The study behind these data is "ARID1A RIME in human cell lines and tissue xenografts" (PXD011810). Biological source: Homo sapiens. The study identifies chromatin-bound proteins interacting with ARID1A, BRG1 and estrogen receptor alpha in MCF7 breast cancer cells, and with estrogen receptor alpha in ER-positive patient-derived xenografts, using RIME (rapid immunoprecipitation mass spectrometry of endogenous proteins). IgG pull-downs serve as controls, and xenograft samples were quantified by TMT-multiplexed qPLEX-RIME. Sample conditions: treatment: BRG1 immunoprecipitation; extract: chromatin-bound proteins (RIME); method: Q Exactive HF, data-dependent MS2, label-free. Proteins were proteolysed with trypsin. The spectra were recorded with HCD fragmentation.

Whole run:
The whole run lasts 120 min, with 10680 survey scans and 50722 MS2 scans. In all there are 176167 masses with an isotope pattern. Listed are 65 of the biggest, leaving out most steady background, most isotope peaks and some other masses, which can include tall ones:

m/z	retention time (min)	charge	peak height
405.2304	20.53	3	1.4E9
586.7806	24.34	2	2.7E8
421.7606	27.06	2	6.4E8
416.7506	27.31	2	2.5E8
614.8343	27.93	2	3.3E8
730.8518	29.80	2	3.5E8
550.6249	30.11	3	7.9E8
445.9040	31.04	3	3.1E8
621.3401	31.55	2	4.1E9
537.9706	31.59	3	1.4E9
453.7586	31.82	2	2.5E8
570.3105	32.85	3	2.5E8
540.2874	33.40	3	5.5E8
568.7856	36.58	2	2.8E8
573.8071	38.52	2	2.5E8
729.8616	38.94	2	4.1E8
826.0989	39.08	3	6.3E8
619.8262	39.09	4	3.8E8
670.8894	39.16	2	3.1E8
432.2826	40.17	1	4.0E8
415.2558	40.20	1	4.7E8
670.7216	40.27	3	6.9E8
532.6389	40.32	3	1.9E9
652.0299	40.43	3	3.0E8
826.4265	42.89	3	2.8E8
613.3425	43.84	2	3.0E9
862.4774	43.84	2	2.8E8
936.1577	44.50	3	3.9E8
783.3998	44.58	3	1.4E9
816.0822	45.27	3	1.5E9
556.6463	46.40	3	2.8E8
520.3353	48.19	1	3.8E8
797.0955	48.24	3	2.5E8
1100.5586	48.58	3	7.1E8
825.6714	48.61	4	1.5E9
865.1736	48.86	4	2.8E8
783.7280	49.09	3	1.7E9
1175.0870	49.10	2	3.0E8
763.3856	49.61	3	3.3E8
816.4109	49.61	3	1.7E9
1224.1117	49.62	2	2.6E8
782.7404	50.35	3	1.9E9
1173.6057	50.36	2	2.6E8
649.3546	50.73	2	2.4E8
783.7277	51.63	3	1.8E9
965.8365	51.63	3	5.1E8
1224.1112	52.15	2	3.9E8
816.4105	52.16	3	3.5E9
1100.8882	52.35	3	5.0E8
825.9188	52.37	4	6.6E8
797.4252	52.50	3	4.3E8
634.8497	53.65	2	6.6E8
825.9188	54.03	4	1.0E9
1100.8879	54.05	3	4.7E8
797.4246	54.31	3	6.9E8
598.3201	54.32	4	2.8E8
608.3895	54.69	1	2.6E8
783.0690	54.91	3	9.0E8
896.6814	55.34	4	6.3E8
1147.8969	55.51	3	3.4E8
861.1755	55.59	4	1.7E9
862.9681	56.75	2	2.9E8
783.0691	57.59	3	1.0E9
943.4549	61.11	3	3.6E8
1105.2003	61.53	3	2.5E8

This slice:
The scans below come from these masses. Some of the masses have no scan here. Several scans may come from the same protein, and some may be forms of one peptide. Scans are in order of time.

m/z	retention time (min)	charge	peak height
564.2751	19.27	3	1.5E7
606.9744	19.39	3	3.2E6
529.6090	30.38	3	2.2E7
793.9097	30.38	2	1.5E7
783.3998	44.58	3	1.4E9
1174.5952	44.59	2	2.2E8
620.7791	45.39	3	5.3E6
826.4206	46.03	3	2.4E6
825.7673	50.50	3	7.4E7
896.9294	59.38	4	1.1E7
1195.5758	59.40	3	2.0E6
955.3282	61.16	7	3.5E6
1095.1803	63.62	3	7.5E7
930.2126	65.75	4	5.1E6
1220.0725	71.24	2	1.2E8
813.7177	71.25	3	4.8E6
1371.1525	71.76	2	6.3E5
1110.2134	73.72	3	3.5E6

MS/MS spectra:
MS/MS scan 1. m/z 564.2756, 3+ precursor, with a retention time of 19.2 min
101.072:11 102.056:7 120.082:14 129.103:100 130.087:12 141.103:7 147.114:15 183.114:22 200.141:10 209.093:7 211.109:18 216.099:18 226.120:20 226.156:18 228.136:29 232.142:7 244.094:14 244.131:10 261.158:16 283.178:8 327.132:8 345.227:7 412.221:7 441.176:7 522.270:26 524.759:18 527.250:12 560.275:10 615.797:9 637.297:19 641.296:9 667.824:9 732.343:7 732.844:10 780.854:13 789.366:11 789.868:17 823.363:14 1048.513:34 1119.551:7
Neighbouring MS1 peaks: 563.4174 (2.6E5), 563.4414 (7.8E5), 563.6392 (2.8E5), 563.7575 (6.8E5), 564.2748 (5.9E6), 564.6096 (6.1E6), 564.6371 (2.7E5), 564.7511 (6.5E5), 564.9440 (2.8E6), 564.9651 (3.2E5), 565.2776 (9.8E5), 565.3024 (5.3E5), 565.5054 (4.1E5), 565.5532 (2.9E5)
Interpretation: LNESQAPKADN(deam)NFNK
Confidence: 0.95
Protein: Immunoglobulin G-binding protein A (spa, P38507, Staphylococcus aureus), a common contaminant
Assigned peaks: 101.07 [immonium Q]; 102.06 [immonium E]; 120.08 [immonium F]; 129.10 [y1-H2O]; 130.09 [y1-NH3]; 147.11 [y1]; 200.14 [a2]; 211.11 [b2-NH3]; 216.10 [int SQ]; 226.16 [int PK]; 228.14 [b2]; 244.09 [int NE]; 244.13 [y2-NH3]; 261.16 [y2]; 412.22 [int PKAD]; 522.27 [y4]; 524.76 [y9++]; 527.25 [int PKADN(deam)]; 560.28 [y10++]; 615.80 [y11-NH3++]; 637.30 [y5]; 641.30 [int PKADN(deam)N]; 667.82 [y12++]; 732.34 [y13++]; 732.84 [y13++ M+1]; 780.85 [y14-NH3++]; 789.37 [y14++]; 789.87 [y14++ M+1]; 823.36 [y7]; 1048.51 [y9]; 1119.55 [y10]

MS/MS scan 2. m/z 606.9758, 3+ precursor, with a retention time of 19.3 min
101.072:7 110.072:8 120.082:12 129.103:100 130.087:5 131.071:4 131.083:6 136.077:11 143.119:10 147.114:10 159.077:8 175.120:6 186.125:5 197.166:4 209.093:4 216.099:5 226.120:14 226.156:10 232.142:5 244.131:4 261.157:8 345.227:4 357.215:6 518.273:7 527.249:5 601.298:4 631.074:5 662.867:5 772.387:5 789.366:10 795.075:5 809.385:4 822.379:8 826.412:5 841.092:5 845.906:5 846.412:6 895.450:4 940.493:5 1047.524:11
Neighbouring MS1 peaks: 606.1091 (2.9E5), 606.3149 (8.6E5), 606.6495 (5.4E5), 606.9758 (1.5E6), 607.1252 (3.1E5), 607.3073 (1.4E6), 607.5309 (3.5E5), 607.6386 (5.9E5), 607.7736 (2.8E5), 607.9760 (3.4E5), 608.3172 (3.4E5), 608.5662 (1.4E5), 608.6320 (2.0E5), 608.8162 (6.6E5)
Relative to scan 1, this peptide measures about 128.10 Da heavier. Shared peaks include scan 1's y1, y2 and y14++.
Interpretation: KLN(deam)ESQAPKADNNFNK
Confidence: 0.85
Protein: Immunoglobulin G-binding protein A (spa, P38507, Staphylococcus aureus), a common contaminant
Assigned peaks: 101.07 [immonium Q]; 120.08 [immonium F]; 129.10 [y1-H2O]; 130.09 [y1-NH3]; 131.08 [y2++]; 147.11 [y1]; 244.13 [y2-NH3]; 261.16 [y2]; 357.22 [b3]; 601.30 [precursor-NH3+++]; 772.39 [b7]; 789.37 [y14++]; 822.38 [y7]; 845.91 [y15++]; 846.41 [y15++ M+1]; 1047.52 [y9]

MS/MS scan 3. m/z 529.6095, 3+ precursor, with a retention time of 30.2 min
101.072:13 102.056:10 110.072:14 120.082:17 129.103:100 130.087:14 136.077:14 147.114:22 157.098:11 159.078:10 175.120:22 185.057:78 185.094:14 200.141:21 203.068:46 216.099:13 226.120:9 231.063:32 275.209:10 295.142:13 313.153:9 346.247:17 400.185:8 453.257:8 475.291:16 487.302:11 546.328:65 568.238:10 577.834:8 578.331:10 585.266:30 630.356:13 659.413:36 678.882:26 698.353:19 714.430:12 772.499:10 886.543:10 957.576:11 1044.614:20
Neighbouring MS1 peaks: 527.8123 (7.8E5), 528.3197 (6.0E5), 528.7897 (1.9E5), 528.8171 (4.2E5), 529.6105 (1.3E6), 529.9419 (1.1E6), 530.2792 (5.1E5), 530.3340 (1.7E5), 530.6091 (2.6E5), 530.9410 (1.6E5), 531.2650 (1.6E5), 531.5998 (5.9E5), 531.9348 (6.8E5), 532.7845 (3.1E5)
Interpretation: DDPSQSANLLAEAKK
Confidence: 0.99
Protein: Immunoglobulin G-binding protein A (spa, P38507, Staphylococcus aureus), a common contaminant
Assigned peaks: 101.07 [immonium Q]; 102.06 [immonium E]; 129.10 [y1-H2O]; 130.09 [y1-NH3]; 147.11 [y1]; 157.10 [int PS-CO]; 159.08 [int SA]; 185.09 [int PS]; 200.14 [int AK]; 203.07 [a2]; 216.10 [int SQ]; 231.06 [b2]; 275.21 [y2]; 295.14 [int PSQ-H2O]; 313.15 [int PSQ]; 346.25 [y3]; 400.19 [int PSQS]; 475.29 [y4]; 546.33 [y5]; 577.83 [y11-H2O++]; 578.33 [y11-NH3++]; 585.27 [int PSQSAN]; 630.36 [y12++]; 659.41 [y6]; 678.88 [y13++]; 772.50 [y7]; 886.54 [y8]; 957.58 [y9]; 1044.61 [y10]

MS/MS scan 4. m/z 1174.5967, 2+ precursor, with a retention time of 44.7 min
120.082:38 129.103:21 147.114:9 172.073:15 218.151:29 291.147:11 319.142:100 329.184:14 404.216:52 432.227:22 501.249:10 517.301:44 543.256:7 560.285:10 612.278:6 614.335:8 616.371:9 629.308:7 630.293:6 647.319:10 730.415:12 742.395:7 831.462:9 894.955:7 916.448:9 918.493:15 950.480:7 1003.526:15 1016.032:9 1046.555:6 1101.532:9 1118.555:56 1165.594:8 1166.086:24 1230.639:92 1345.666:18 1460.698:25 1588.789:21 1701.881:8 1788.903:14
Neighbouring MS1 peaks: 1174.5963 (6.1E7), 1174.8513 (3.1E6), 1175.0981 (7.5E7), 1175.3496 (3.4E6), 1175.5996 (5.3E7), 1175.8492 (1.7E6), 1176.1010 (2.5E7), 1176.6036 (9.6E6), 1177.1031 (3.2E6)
Interpretation: NGFIQSLKDDPSQSTNVLGEAK
Confidence: 0.99
Protein: Immunoglobulin G-binding protein A (spa, P38507, Staphylococcus aureus), a common contaminant
Assigned peaks: 120.08 [immonium F]; 129.10 [y1-H2O]; 147.11 [y1]; 172.07 [b2]; 218.15 [y2]; 291.15 [a3]; 319.14 [b3]; 329.18 [y3-H2O]; 404.22 [y4]; 432.23 [b4]; 517.30 [y5]; 543.26 [b5-NH3]; 560.29 [b5]; 616.37 [y6]; 629.31 [b6-H2O]; 630.29 [b6-NH3]; 647.32 [b6]; 730.42 [y7]; 742.40 [b7-H2O]; 831.46 [y8]; 894.96 [y17++]; 916.45 [b17++]; 918.49 [y9]; 950.48 [y18-NH3++]; 1003.53 [b9]; 1046.56 [y10]; 1118.56 [b10]; 1165.59 [precursor-H2O++]; 1166.09 [precursor-NH3++]; 1230.64 [y12]; 1345.67 [y13]; 1460.70 [y14]; 1588.79 [y15]; 1701.88 [y16]; 1788.90 [y17]

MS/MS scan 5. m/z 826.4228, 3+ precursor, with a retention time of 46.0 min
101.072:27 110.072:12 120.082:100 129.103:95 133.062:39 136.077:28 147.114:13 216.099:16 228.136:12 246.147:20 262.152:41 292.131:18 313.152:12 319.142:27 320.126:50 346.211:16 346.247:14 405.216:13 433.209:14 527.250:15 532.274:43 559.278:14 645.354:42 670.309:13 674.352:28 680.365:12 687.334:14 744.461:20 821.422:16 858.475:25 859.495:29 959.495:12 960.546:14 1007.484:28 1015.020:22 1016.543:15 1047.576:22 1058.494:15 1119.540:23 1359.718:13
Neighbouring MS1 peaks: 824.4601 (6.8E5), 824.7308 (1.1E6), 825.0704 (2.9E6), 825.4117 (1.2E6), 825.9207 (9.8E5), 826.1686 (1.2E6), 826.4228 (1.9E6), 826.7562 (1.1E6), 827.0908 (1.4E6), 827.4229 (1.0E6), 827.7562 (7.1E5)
Compared with scan 4, the neutral mass is about 129.07 Da heavier. The peaks in common include that scan's b3 and y1. Shifted by that mass, divided by the ion's charge: scan 4's y7 to 859.50 (y8 here), y8 to 960.55 (y9 here), y9 to 1047.58 (y10 here), y12 to 1359.72 (y13 here), y17++ to 959.50 (y18++ here).
Interpretation: NGFIQSLKDDPSQSTN(deam)VLGEAKK
Confidence: 0.90
Protein: Immunoglobulin G-binding protein A (spa, P38507, Staphylococcus aureus), a common contaminant
Assigned peaks: 101.07 [immonium Q]; 120.08 [immonium F]; 129.10 [y1-H2O]; 147.11 [y1]; 313.15 [int PSQ]; 319.14 [b3]; 346.25 [y3]; 680.37 [y13++]; 744.46 [y7]; 859.50 [y8]; 959.50 [y18++]; 960.55 [y9]; 1015.02 [y19-NH3++]; 1047.58 [y10]; 1359.72 [y13]

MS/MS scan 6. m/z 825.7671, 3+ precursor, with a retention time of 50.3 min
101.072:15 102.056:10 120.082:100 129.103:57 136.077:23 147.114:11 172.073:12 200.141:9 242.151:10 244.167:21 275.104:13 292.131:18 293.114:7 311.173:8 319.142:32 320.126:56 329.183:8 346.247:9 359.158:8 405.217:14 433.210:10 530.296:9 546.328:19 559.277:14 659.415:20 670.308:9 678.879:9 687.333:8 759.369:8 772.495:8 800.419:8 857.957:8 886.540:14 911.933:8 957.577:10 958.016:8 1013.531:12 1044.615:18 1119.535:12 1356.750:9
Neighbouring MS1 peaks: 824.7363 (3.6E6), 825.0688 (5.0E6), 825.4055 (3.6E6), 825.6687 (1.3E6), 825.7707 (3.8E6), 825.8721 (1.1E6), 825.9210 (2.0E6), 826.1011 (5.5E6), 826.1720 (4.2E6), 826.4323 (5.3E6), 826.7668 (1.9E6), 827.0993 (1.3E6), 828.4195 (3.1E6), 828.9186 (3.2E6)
Relative to scan 3, this peptide measures about 888.47 Da heavier. Recurring here: that scan's y3, y5, y6, y7, y8, y9, y10 and y13++. Moved by the same mass: that scan's b2 to 1119.54 (b10 here).
Interpretation: N(deam)GFIQSLKDDPSQSANLLAEAKK
Confidence: 0.80
Protein: Immunoglobulin G-binding protein A (spa, P38507, Staphylococcus aureus), a common contaminant, if the peptide is right
Assigned peaks: 101.07 [immonium Q]; 102.06 [immonium E]; 120.08 [immonium F]; 129.10 [y1-H2O]; 147.11 [y1]; 200.14 [int AK]; 242.15 [int IQ]; 292.13 [a3]; 311.17 [int IQS-H2O]; 320.13 [b3]; 329.18 [int IQS]; 346.25 [y3]; 359.16 [int KDD]; 405.22 [a4]; 433.21 [b4]; 546.33 [y5]; 659.42 [y6]; 678.88 [y13++]; 772.50 [y7]; 857.96 [y16++]; 886.54 [y8]; 957.58 [y9]; 958.02 [y18++]; 1013.53 [y19-NH3++]; 1044.62 [y10]; 1119.54 [b10]; 1356.75 [y13]

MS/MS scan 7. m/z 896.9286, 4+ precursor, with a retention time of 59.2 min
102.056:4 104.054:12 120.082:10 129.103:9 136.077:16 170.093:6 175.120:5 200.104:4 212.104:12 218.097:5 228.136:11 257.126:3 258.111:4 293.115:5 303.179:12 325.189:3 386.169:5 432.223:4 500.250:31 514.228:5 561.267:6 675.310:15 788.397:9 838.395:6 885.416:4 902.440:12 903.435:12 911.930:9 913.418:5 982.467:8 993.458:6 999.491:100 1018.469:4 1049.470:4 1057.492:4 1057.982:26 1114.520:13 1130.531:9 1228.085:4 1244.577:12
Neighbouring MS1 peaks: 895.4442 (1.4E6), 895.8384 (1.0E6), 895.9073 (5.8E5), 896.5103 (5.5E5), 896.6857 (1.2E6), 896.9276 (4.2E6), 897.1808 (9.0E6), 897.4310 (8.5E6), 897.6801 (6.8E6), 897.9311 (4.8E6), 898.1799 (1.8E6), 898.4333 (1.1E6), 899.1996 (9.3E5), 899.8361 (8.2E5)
Interpretation: ADAQQNKFN(deam)KDQQSAFYEILNMPNLNEEQR
Confidence: 0.60
Also possible: ADAQQN(deam)KFNKDQQSAFYEILNMPNLNEEQR - 0.30
Protein: Immunoglobulin G-binding protein A (spa, P38507, Staphylococcus aureus), a common contaminant
Assigned peaks (best match): 102.06 [immonium E]; 104.05 [immonium M]; 120.08 [immonium F]; 136.08 [immonium Y]; 175.12 [y1]; 200.10 [int AQ]; 212.10 [int PN]; 228.14 [int LN]; 257.13 [int QQ]; 258.11 [b3]; 293.12 [int YE]; 303.18 [y2]; 325.19 [int PNL]; 386.17 [b4]; 432.22 [y3]; 500.25 [y8++]; 514.23 [b5]; 561.27 [y4]; 675.31 [y5]; 788.40 [y6]; 838.40 [b15++]; 902.44 [y7]; 903.44 [b8]; 911.93 [b16++]; 982.47 [y8-NH3]; 993.46 [b17++]; 999.49 [y8]; 1018.47 [b9]; 1049.47 [b18-NH3++]; 1057.98 [b18++]; 1114.52 [b19++]; 1130.53 [y9]; 1228.09 [b21++]; 1244.58 [y10]

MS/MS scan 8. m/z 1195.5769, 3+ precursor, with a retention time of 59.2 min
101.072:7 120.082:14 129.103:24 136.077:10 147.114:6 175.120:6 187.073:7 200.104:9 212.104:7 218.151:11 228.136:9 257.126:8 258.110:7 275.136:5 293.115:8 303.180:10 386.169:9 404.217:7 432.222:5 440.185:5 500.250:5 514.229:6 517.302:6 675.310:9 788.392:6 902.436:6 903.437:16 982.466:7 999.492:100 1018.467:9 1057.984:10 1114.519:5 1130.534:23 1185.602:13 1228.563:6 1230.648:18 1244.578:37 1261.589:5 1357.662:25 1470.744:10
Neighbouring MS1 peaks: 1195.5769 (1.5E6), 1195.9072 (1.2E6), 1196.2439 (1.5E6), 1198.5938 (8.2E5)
Interpretation: ADAQQNKFN(deam)KDQQSAFYEILNMPNLNEEQR
Confidence: 0.85
Also possible: ADAQQN(deam)KFNKDQQSAFYEILNMPNLNEEQR - 0.10
Protein: Immunoglobulin G-binding protein A (spa, P38507, Staphylococcus aureus), a common contaminant
Assigned peaks (best match): 101.07 [immonium Q]; 120.08 [immonium F]; 136.08 [immonium Y]; 175.12 [y1]; 187.07 [b2]; 200.10 [int AQ]; 212.10 [int PN]; 228.14 [int LN]; 257.13 [int QQ]; 258.11 [b3]; 293.12 [int YE]; 303.18 [y2]; 386.17 [b4]; 432.22 [y3]; 440.19 [int FYE]; 500.25 [y8++]; 514.23 [b5]; 675.31 [y5]; 788.39 [y6]; 902.44 [y7]; 903.44 [b8]; 982.47 [y8-NH3]; 999.49 [y8]; 1018.47 [b9]; 1057.98 [b18++]; 1114.52 [b19++]; 1130.53 [y9]; 1244.58 [y10]; 1261.59 [b11]; 1357.66 [y11]; 1470.74 [y12]

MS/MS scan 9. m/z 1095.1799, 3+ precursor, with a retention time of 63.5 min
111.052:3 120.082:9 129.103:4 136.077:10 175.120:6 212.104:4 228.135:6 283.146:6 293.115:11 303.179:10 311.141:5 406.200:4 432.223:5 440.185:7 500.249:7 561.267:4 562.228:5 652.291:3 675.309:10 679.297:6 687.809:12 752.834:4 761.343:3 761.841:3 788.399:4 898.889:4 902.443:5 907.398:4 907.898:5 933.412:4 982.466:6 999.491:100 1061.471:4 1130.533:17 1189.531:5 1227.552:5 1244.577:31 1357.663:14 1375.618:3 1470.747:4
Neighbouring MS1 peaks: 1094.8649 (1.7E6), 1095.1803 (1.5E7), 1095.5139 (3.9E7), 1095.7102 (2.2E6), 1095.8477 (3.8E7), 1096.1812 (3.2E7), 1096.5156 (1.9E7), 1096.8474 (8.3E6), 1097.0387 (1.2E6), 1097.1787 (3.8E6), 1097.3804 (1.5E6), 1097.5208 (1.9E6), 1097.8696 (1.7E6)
Interpretation: ADNNFNKEQQNAFYEILNMPNLNEEQR
Confidence: 0.99
Protein: Immunoglobulin G-binding protein A (spa, P38507, Staphylococcus aureus), a common contaminant
Assigned peaks: 120.08 [immonium F]; 136.08 [immonium Y]; 175.12 [y1]; 212.10 [int PN]; 228.14 [int LN]; 283.15 [int FY-CO]; 293.12 [int YE]; 303.18 [y2]; 311.14 [int FY]; 406.20 [int YEI]; 432.22 [y3]; 440.19 [int FYE]; 500.25 [y8++]; 561.27 [y4]; 562.23 [b5]; 652.29 [b11++]; 675.31 [y5]; 679.30 [b12-NH3++]; 687.81 [b12++]; 752.83 [b13-NH3++]; 761.34 [b13++]; 761.84 [b13++ M+1]; 788.40 [y6]; 898.89 [b15-NH3++]; 902.44 [y7]; 907.40 [b15++]; 907.90 [b15++ M+1]; 933.41 [b8]; 982.47 [y8-NH3]; 999.49 [y8]; 1061.47 [b9]; 1130.53 [y9]; 1189.53 [b10]; 1227.55 [y10-NH3]; 1244.58 [y10]; 1357.66 [y11]; 1470.75 [y12]

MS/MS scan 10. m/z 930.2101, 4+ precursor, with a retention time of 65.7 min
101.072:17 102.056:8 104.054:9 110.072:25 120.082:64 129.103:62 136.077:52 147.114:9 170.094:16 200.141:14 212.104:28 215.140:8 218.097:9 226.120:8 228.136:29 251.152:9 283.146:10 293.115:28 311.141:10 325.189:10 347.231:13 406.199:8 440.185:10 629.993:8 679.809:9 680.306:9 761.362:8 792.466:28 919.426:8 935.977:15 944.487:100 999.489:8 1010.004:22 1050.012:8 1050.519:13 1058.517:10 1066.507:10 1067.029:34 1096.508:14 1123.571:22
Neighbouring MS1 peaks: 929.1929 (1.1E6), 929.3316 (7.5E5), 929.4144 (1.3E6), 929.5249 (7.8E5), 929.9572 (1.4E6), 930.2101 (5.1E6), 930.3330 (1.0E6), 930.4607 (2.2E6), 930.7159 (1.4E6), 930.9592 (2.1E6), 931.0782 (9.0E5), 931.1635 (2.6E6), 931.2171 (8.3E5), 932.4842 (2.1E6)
Interpretation: FNKDQQSAFYEILNMPNLNEEQRN(deam)GFIQSLK via the M+1 peak
Confidence: 0.80
Protein: Immunoglobulin G-binding protein A (spa, P38507, Staphylococcus aureus), a common contaminant, if the peptide is right
Assigned peaks: 101.07 [immonium Q]; 102.06 [immonium E]; 104.05 [immonium M]; 120.08 [immonium F]; 129.10 [y1-H2O]; 136.08 [immonium Y]; 147.11 [y1]; 200.14 [int LN-CO]; 212.10 [int PN]; 228.14 [int LN]; 283.15 [int FY-CO]; 293.12 [int YE]; 311.14 [int FY]; 325.19 [int PNL]; 347.23 [y3]; 406.20 [int YEI]; 440.19 [int FYE]; 629.99 [y16+++]; 679.81 [b11++]; 680.31 [b11++ M+1]; 761.36 [b6]; 792.47 [y7]; 919.43 [b8]; 935.98 [y16-NH3++]; 944.49 [y16++]; 1010.00 [y17++]; 1058.52 [y18-NH3++]; 1066.51 [b9]; 1067.03 [y18++]; 1123.57 [y19++]

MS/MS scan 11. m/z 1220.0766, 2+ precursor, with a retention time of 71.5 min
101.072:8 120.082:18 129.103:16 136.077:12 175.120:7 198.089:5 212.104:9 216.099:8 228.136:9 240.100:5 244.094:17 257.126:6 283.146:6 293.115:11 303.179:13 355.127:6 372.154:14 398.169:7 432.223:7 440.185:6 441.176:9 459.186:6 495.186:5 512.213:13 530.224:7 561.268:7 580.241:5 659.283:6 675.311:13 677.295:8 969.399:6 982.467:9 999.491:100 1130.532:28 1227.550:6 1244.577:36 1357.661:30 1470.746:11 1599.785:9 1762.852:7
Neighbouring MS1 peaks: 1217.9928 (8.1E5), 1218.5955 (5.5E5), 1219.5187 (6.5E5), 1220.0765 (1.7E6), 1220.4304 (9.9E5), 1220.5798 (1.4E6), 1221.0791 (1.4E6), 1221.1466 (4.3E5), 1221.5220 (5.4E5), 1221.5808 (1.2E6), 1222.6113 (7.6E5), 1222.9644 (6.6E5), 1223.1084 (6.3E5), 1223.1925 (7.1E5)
Compared with scan 8, the neutral mass is about 1145.57 Da lighter. Recurring here: that scan's y2, y3, y5, y8, y9, y10, y11 and y12.
Interpretation: DQQSAFYEILNMPNLNEEQR
Confidence: 0.99
Protein: Immunoglobulin G-binding protein A (spa, P38507, Staphylococcus aureus), a common contaminant
Assigned peaks: 101.07 [immonium Q]; 120.08 [immonium F]; 136.08 [immonium Y]; 175.12 [y1]; 212.10 [int PN]; 216.10 [a2]; 228.14 [int LN]; 244.09 [b2]; 257.13 [int QQ]; 293.12 [int YE]; 303.18 [y2]; 355.13 [b3-NH3]; 372.15 [b3]; 432.22 [y3]; 440.19 [int FYE]; 441.18 [b4-H2O]; 459.19 [b4]; 512.21 [b5-H2O]; 530.22 [b5]; 561.27 [y4]; 659.28 [b6-H2O]; 675.31 [y5]; 677.30 [b6]; 969.40 [b8]; 982.47 [y8-NH3]; 999.49 [y8]; 1130.53 [y9]; 1227.55 [y10-NH3]; 1244.58 [y10]; 1357.66 [y11]; 1470.75 [y12]; 1599.79 [y13]; 1762.85 [y14]

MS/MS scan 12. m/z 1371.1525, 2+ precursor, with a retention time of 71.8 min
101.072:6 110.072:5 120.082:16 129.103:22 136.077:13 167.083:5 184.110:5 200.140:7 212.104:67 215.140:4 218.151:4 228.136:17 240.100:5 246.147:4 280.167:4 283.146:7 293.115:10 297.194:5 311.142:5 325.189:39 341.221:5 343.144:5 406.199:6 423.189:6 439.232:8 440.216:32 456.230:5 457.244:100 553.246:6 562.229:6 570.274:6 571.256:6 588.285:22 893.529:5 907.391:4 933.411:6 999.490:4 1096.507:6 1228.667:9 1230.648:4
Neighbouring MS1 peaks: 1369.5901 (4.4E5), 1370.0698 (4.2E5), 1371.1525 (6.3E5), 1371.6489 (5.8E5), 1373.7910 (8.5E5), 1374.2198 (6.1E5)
Against scan 9, this peptide measures about 542.23 Da lighter. Recurring here: scan 9's b5, b8 and b15++.
Interpretation: ADNNFNKEQQNAFYEILNMPNLN
Confidence: 0.90
Protein: Immunoglobulin G-binding protein A (spa, P38507, Staphylococcus aureus), a common contaminant
Assigned peaks: 101.07 [immonium Q]; 120.08 [immonium F]; 136.08 [immonium Y]; 184.11 [int PN-CO]; 212.10 [int PN]; 228.14 [y2-H2O]; 246.15 [y2]; 283.15 [int FY-CO]; 293.12 [int YE]; 311.14 [int FY]; 325.19 [int PNL]; 341.22 [int ILN]; 343.14 [int NMP]; 406.20 [int YEI]; 439.23 [y4-H2O]; 440.22 [y4-NH3]; 456.23 [int LNMP]; 457.24 [y4]; 562.23 [b5]; 571.26 [y5-NH3]; 588.29 [y5]; 907.39 [b15++]; 933.41 [b8]

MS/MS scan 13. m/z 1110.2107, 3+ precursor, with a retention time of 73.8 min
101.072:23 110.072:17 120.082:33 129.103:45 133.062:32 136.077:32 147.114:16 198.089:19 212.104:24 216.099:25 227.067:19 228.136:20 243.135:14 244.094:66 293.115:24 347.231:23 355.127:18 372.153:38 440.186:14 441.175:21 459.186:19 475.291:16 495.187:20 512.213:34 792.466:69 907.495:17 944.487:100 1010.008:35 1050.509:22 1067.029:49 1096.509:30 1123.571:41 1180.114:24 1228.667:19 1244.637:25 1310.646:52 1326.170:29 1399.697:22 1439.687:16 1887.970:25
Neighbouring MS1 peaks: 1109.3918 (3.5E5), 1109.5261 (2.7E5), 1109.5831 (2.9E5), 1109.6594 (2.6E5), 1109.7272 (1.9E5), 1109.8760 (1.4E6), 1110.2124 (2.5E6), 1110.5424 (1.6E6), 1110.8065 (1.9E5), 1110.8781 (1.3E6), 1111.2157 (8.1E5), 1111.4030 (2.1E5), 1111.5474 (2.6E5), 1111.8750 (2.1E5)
Interpretation: DQQSAFYEILNMPNLNEEQRN(deam)GFIQSLK via the M+1 peak
Confidence: 0.85
Protein: Immunoglobulin G-binding protein A (spa, P38507, Staphylococcus aureus), a common contaminant
Assigned peaks: 101.07 [immonium Q]; 120.08 [immonium F]; 129.10 [y1-H2O]; 136.08 [immonium Y]; 147.11 [y1]; 212.10 [int PN]; 216.10 [a2]; 227.07 [b2-NH3]; 228.14 [int LN]; 243.14 [int EI]; 244.09 [b2]; 293.12 [int YE]; 347.23 [y3]; 355.13 [b3-NH3]; 372.15 [b3]; 440.19 [int FYE]; 441.18 [b4-H2O]; 459.19 [b4]; 475.29 [y4]; 512.21 [b5-H2O]; 792.47 [y7]; 907.50 [y8]; 944.49 [y16++]; 1010.01 [y17++]; 1067.03 [y18++]; 1123.57 [y19++]; 1180.11 [y20++]; 1244.64 [y21++]; 1326.17 [y22++]; 1399.70 [y23++]; 1887.97 [y16]

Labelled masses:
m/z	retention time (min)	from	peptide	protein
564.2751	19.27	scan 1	LNESQAPKADN(deam)NFNK	spa of Staphylococcus aureus, a contaminant
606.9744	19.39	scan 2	KLN(deam)ESQAPKADNNFNK	spa of Staphylococcus aureus, a contaminant
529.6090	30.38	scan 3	DDPSQSANLLAEAKK	spa of Staphylococcus aureus, a contaminant
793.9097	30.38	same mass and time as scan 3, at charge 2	DDPSQSANLLAEAKK	spa of Staphylococcus aureus, a contaminant
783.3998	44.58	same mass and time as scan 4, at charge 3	NGFIQSLKDDPSQSTNVLGEAK	spa of Staphylococcus aureus, a contaminant
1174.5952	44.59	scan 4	NGFIQSLKDDPSQSTNVLGEAK	spa of Staphylococcus aureus, a contaminant
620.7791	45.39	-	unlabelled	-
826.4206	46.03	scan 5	NGFIQSLKDDPSQSTN(deam)VLGEAKK	spa of Staphylococcus aureus, a contaminant
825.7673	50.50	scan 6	N(deam)GFIQSLKDDPSQSANLLAEAKK (uncertain)	spa of Staphylococcus aureus, a contaminant, if the peptide is right
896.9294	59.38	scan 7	ADAQQNKFN(deam)KDQQSAFYEILNMPNLNEEQR (site uncertain)	spa of Staphylococcus aureus, a contaminant
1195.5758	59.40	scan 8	ADAQQNKFN(deam)KDQQSAFYEILNMPNLNEEQR (site uncertain)	spa of Staphylococcus aureus, a contaminant
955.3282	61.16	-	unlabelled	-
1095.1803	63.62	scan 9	ADNNFNKEQQNAFYEILNMPNLNEEQR	spa of Staphylococcus aureus, a contaminant
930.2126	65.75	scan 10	FNKDQQSAFYEILNMPNLNEEQRN(deam)GFIQSLK via the M+1 peak (uncertain)	spa of Staphylococcus aureus, a contaminant, if the peptide is right
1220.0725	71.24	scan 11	DQQSAFYEILNMPNLNEEQR	spa of Staphylococcus aureus, a contaminant
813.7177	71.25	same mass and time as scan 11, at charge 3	DQQSAFYEILNMPNLNEEQR	spa of Staphylococcus aureus, a contaminant
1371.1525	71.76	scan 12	ADNNFNKEQQNAFYEILNMPNLN	spa of Staphylococcus aureus, a contaminant
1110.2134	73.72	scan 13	DQQSAFYEILNMPNLNEEQRN(deam)GFIQSLK via the M+1 peak	spa of Staphylococcus aureus, a contaminant

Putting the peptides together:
- Scans 1, 2, 3, 4, 5, 7, 8, 9, 11, 12 and 13: 10 peptides of Immunoglobulin G-binding protein A (spa, P38507, Staphylococcus aureus), a common contaminant. These scans cover residues 93-180 and 189-203 of its 508 residues. Scans 6 and 10 may belong here too.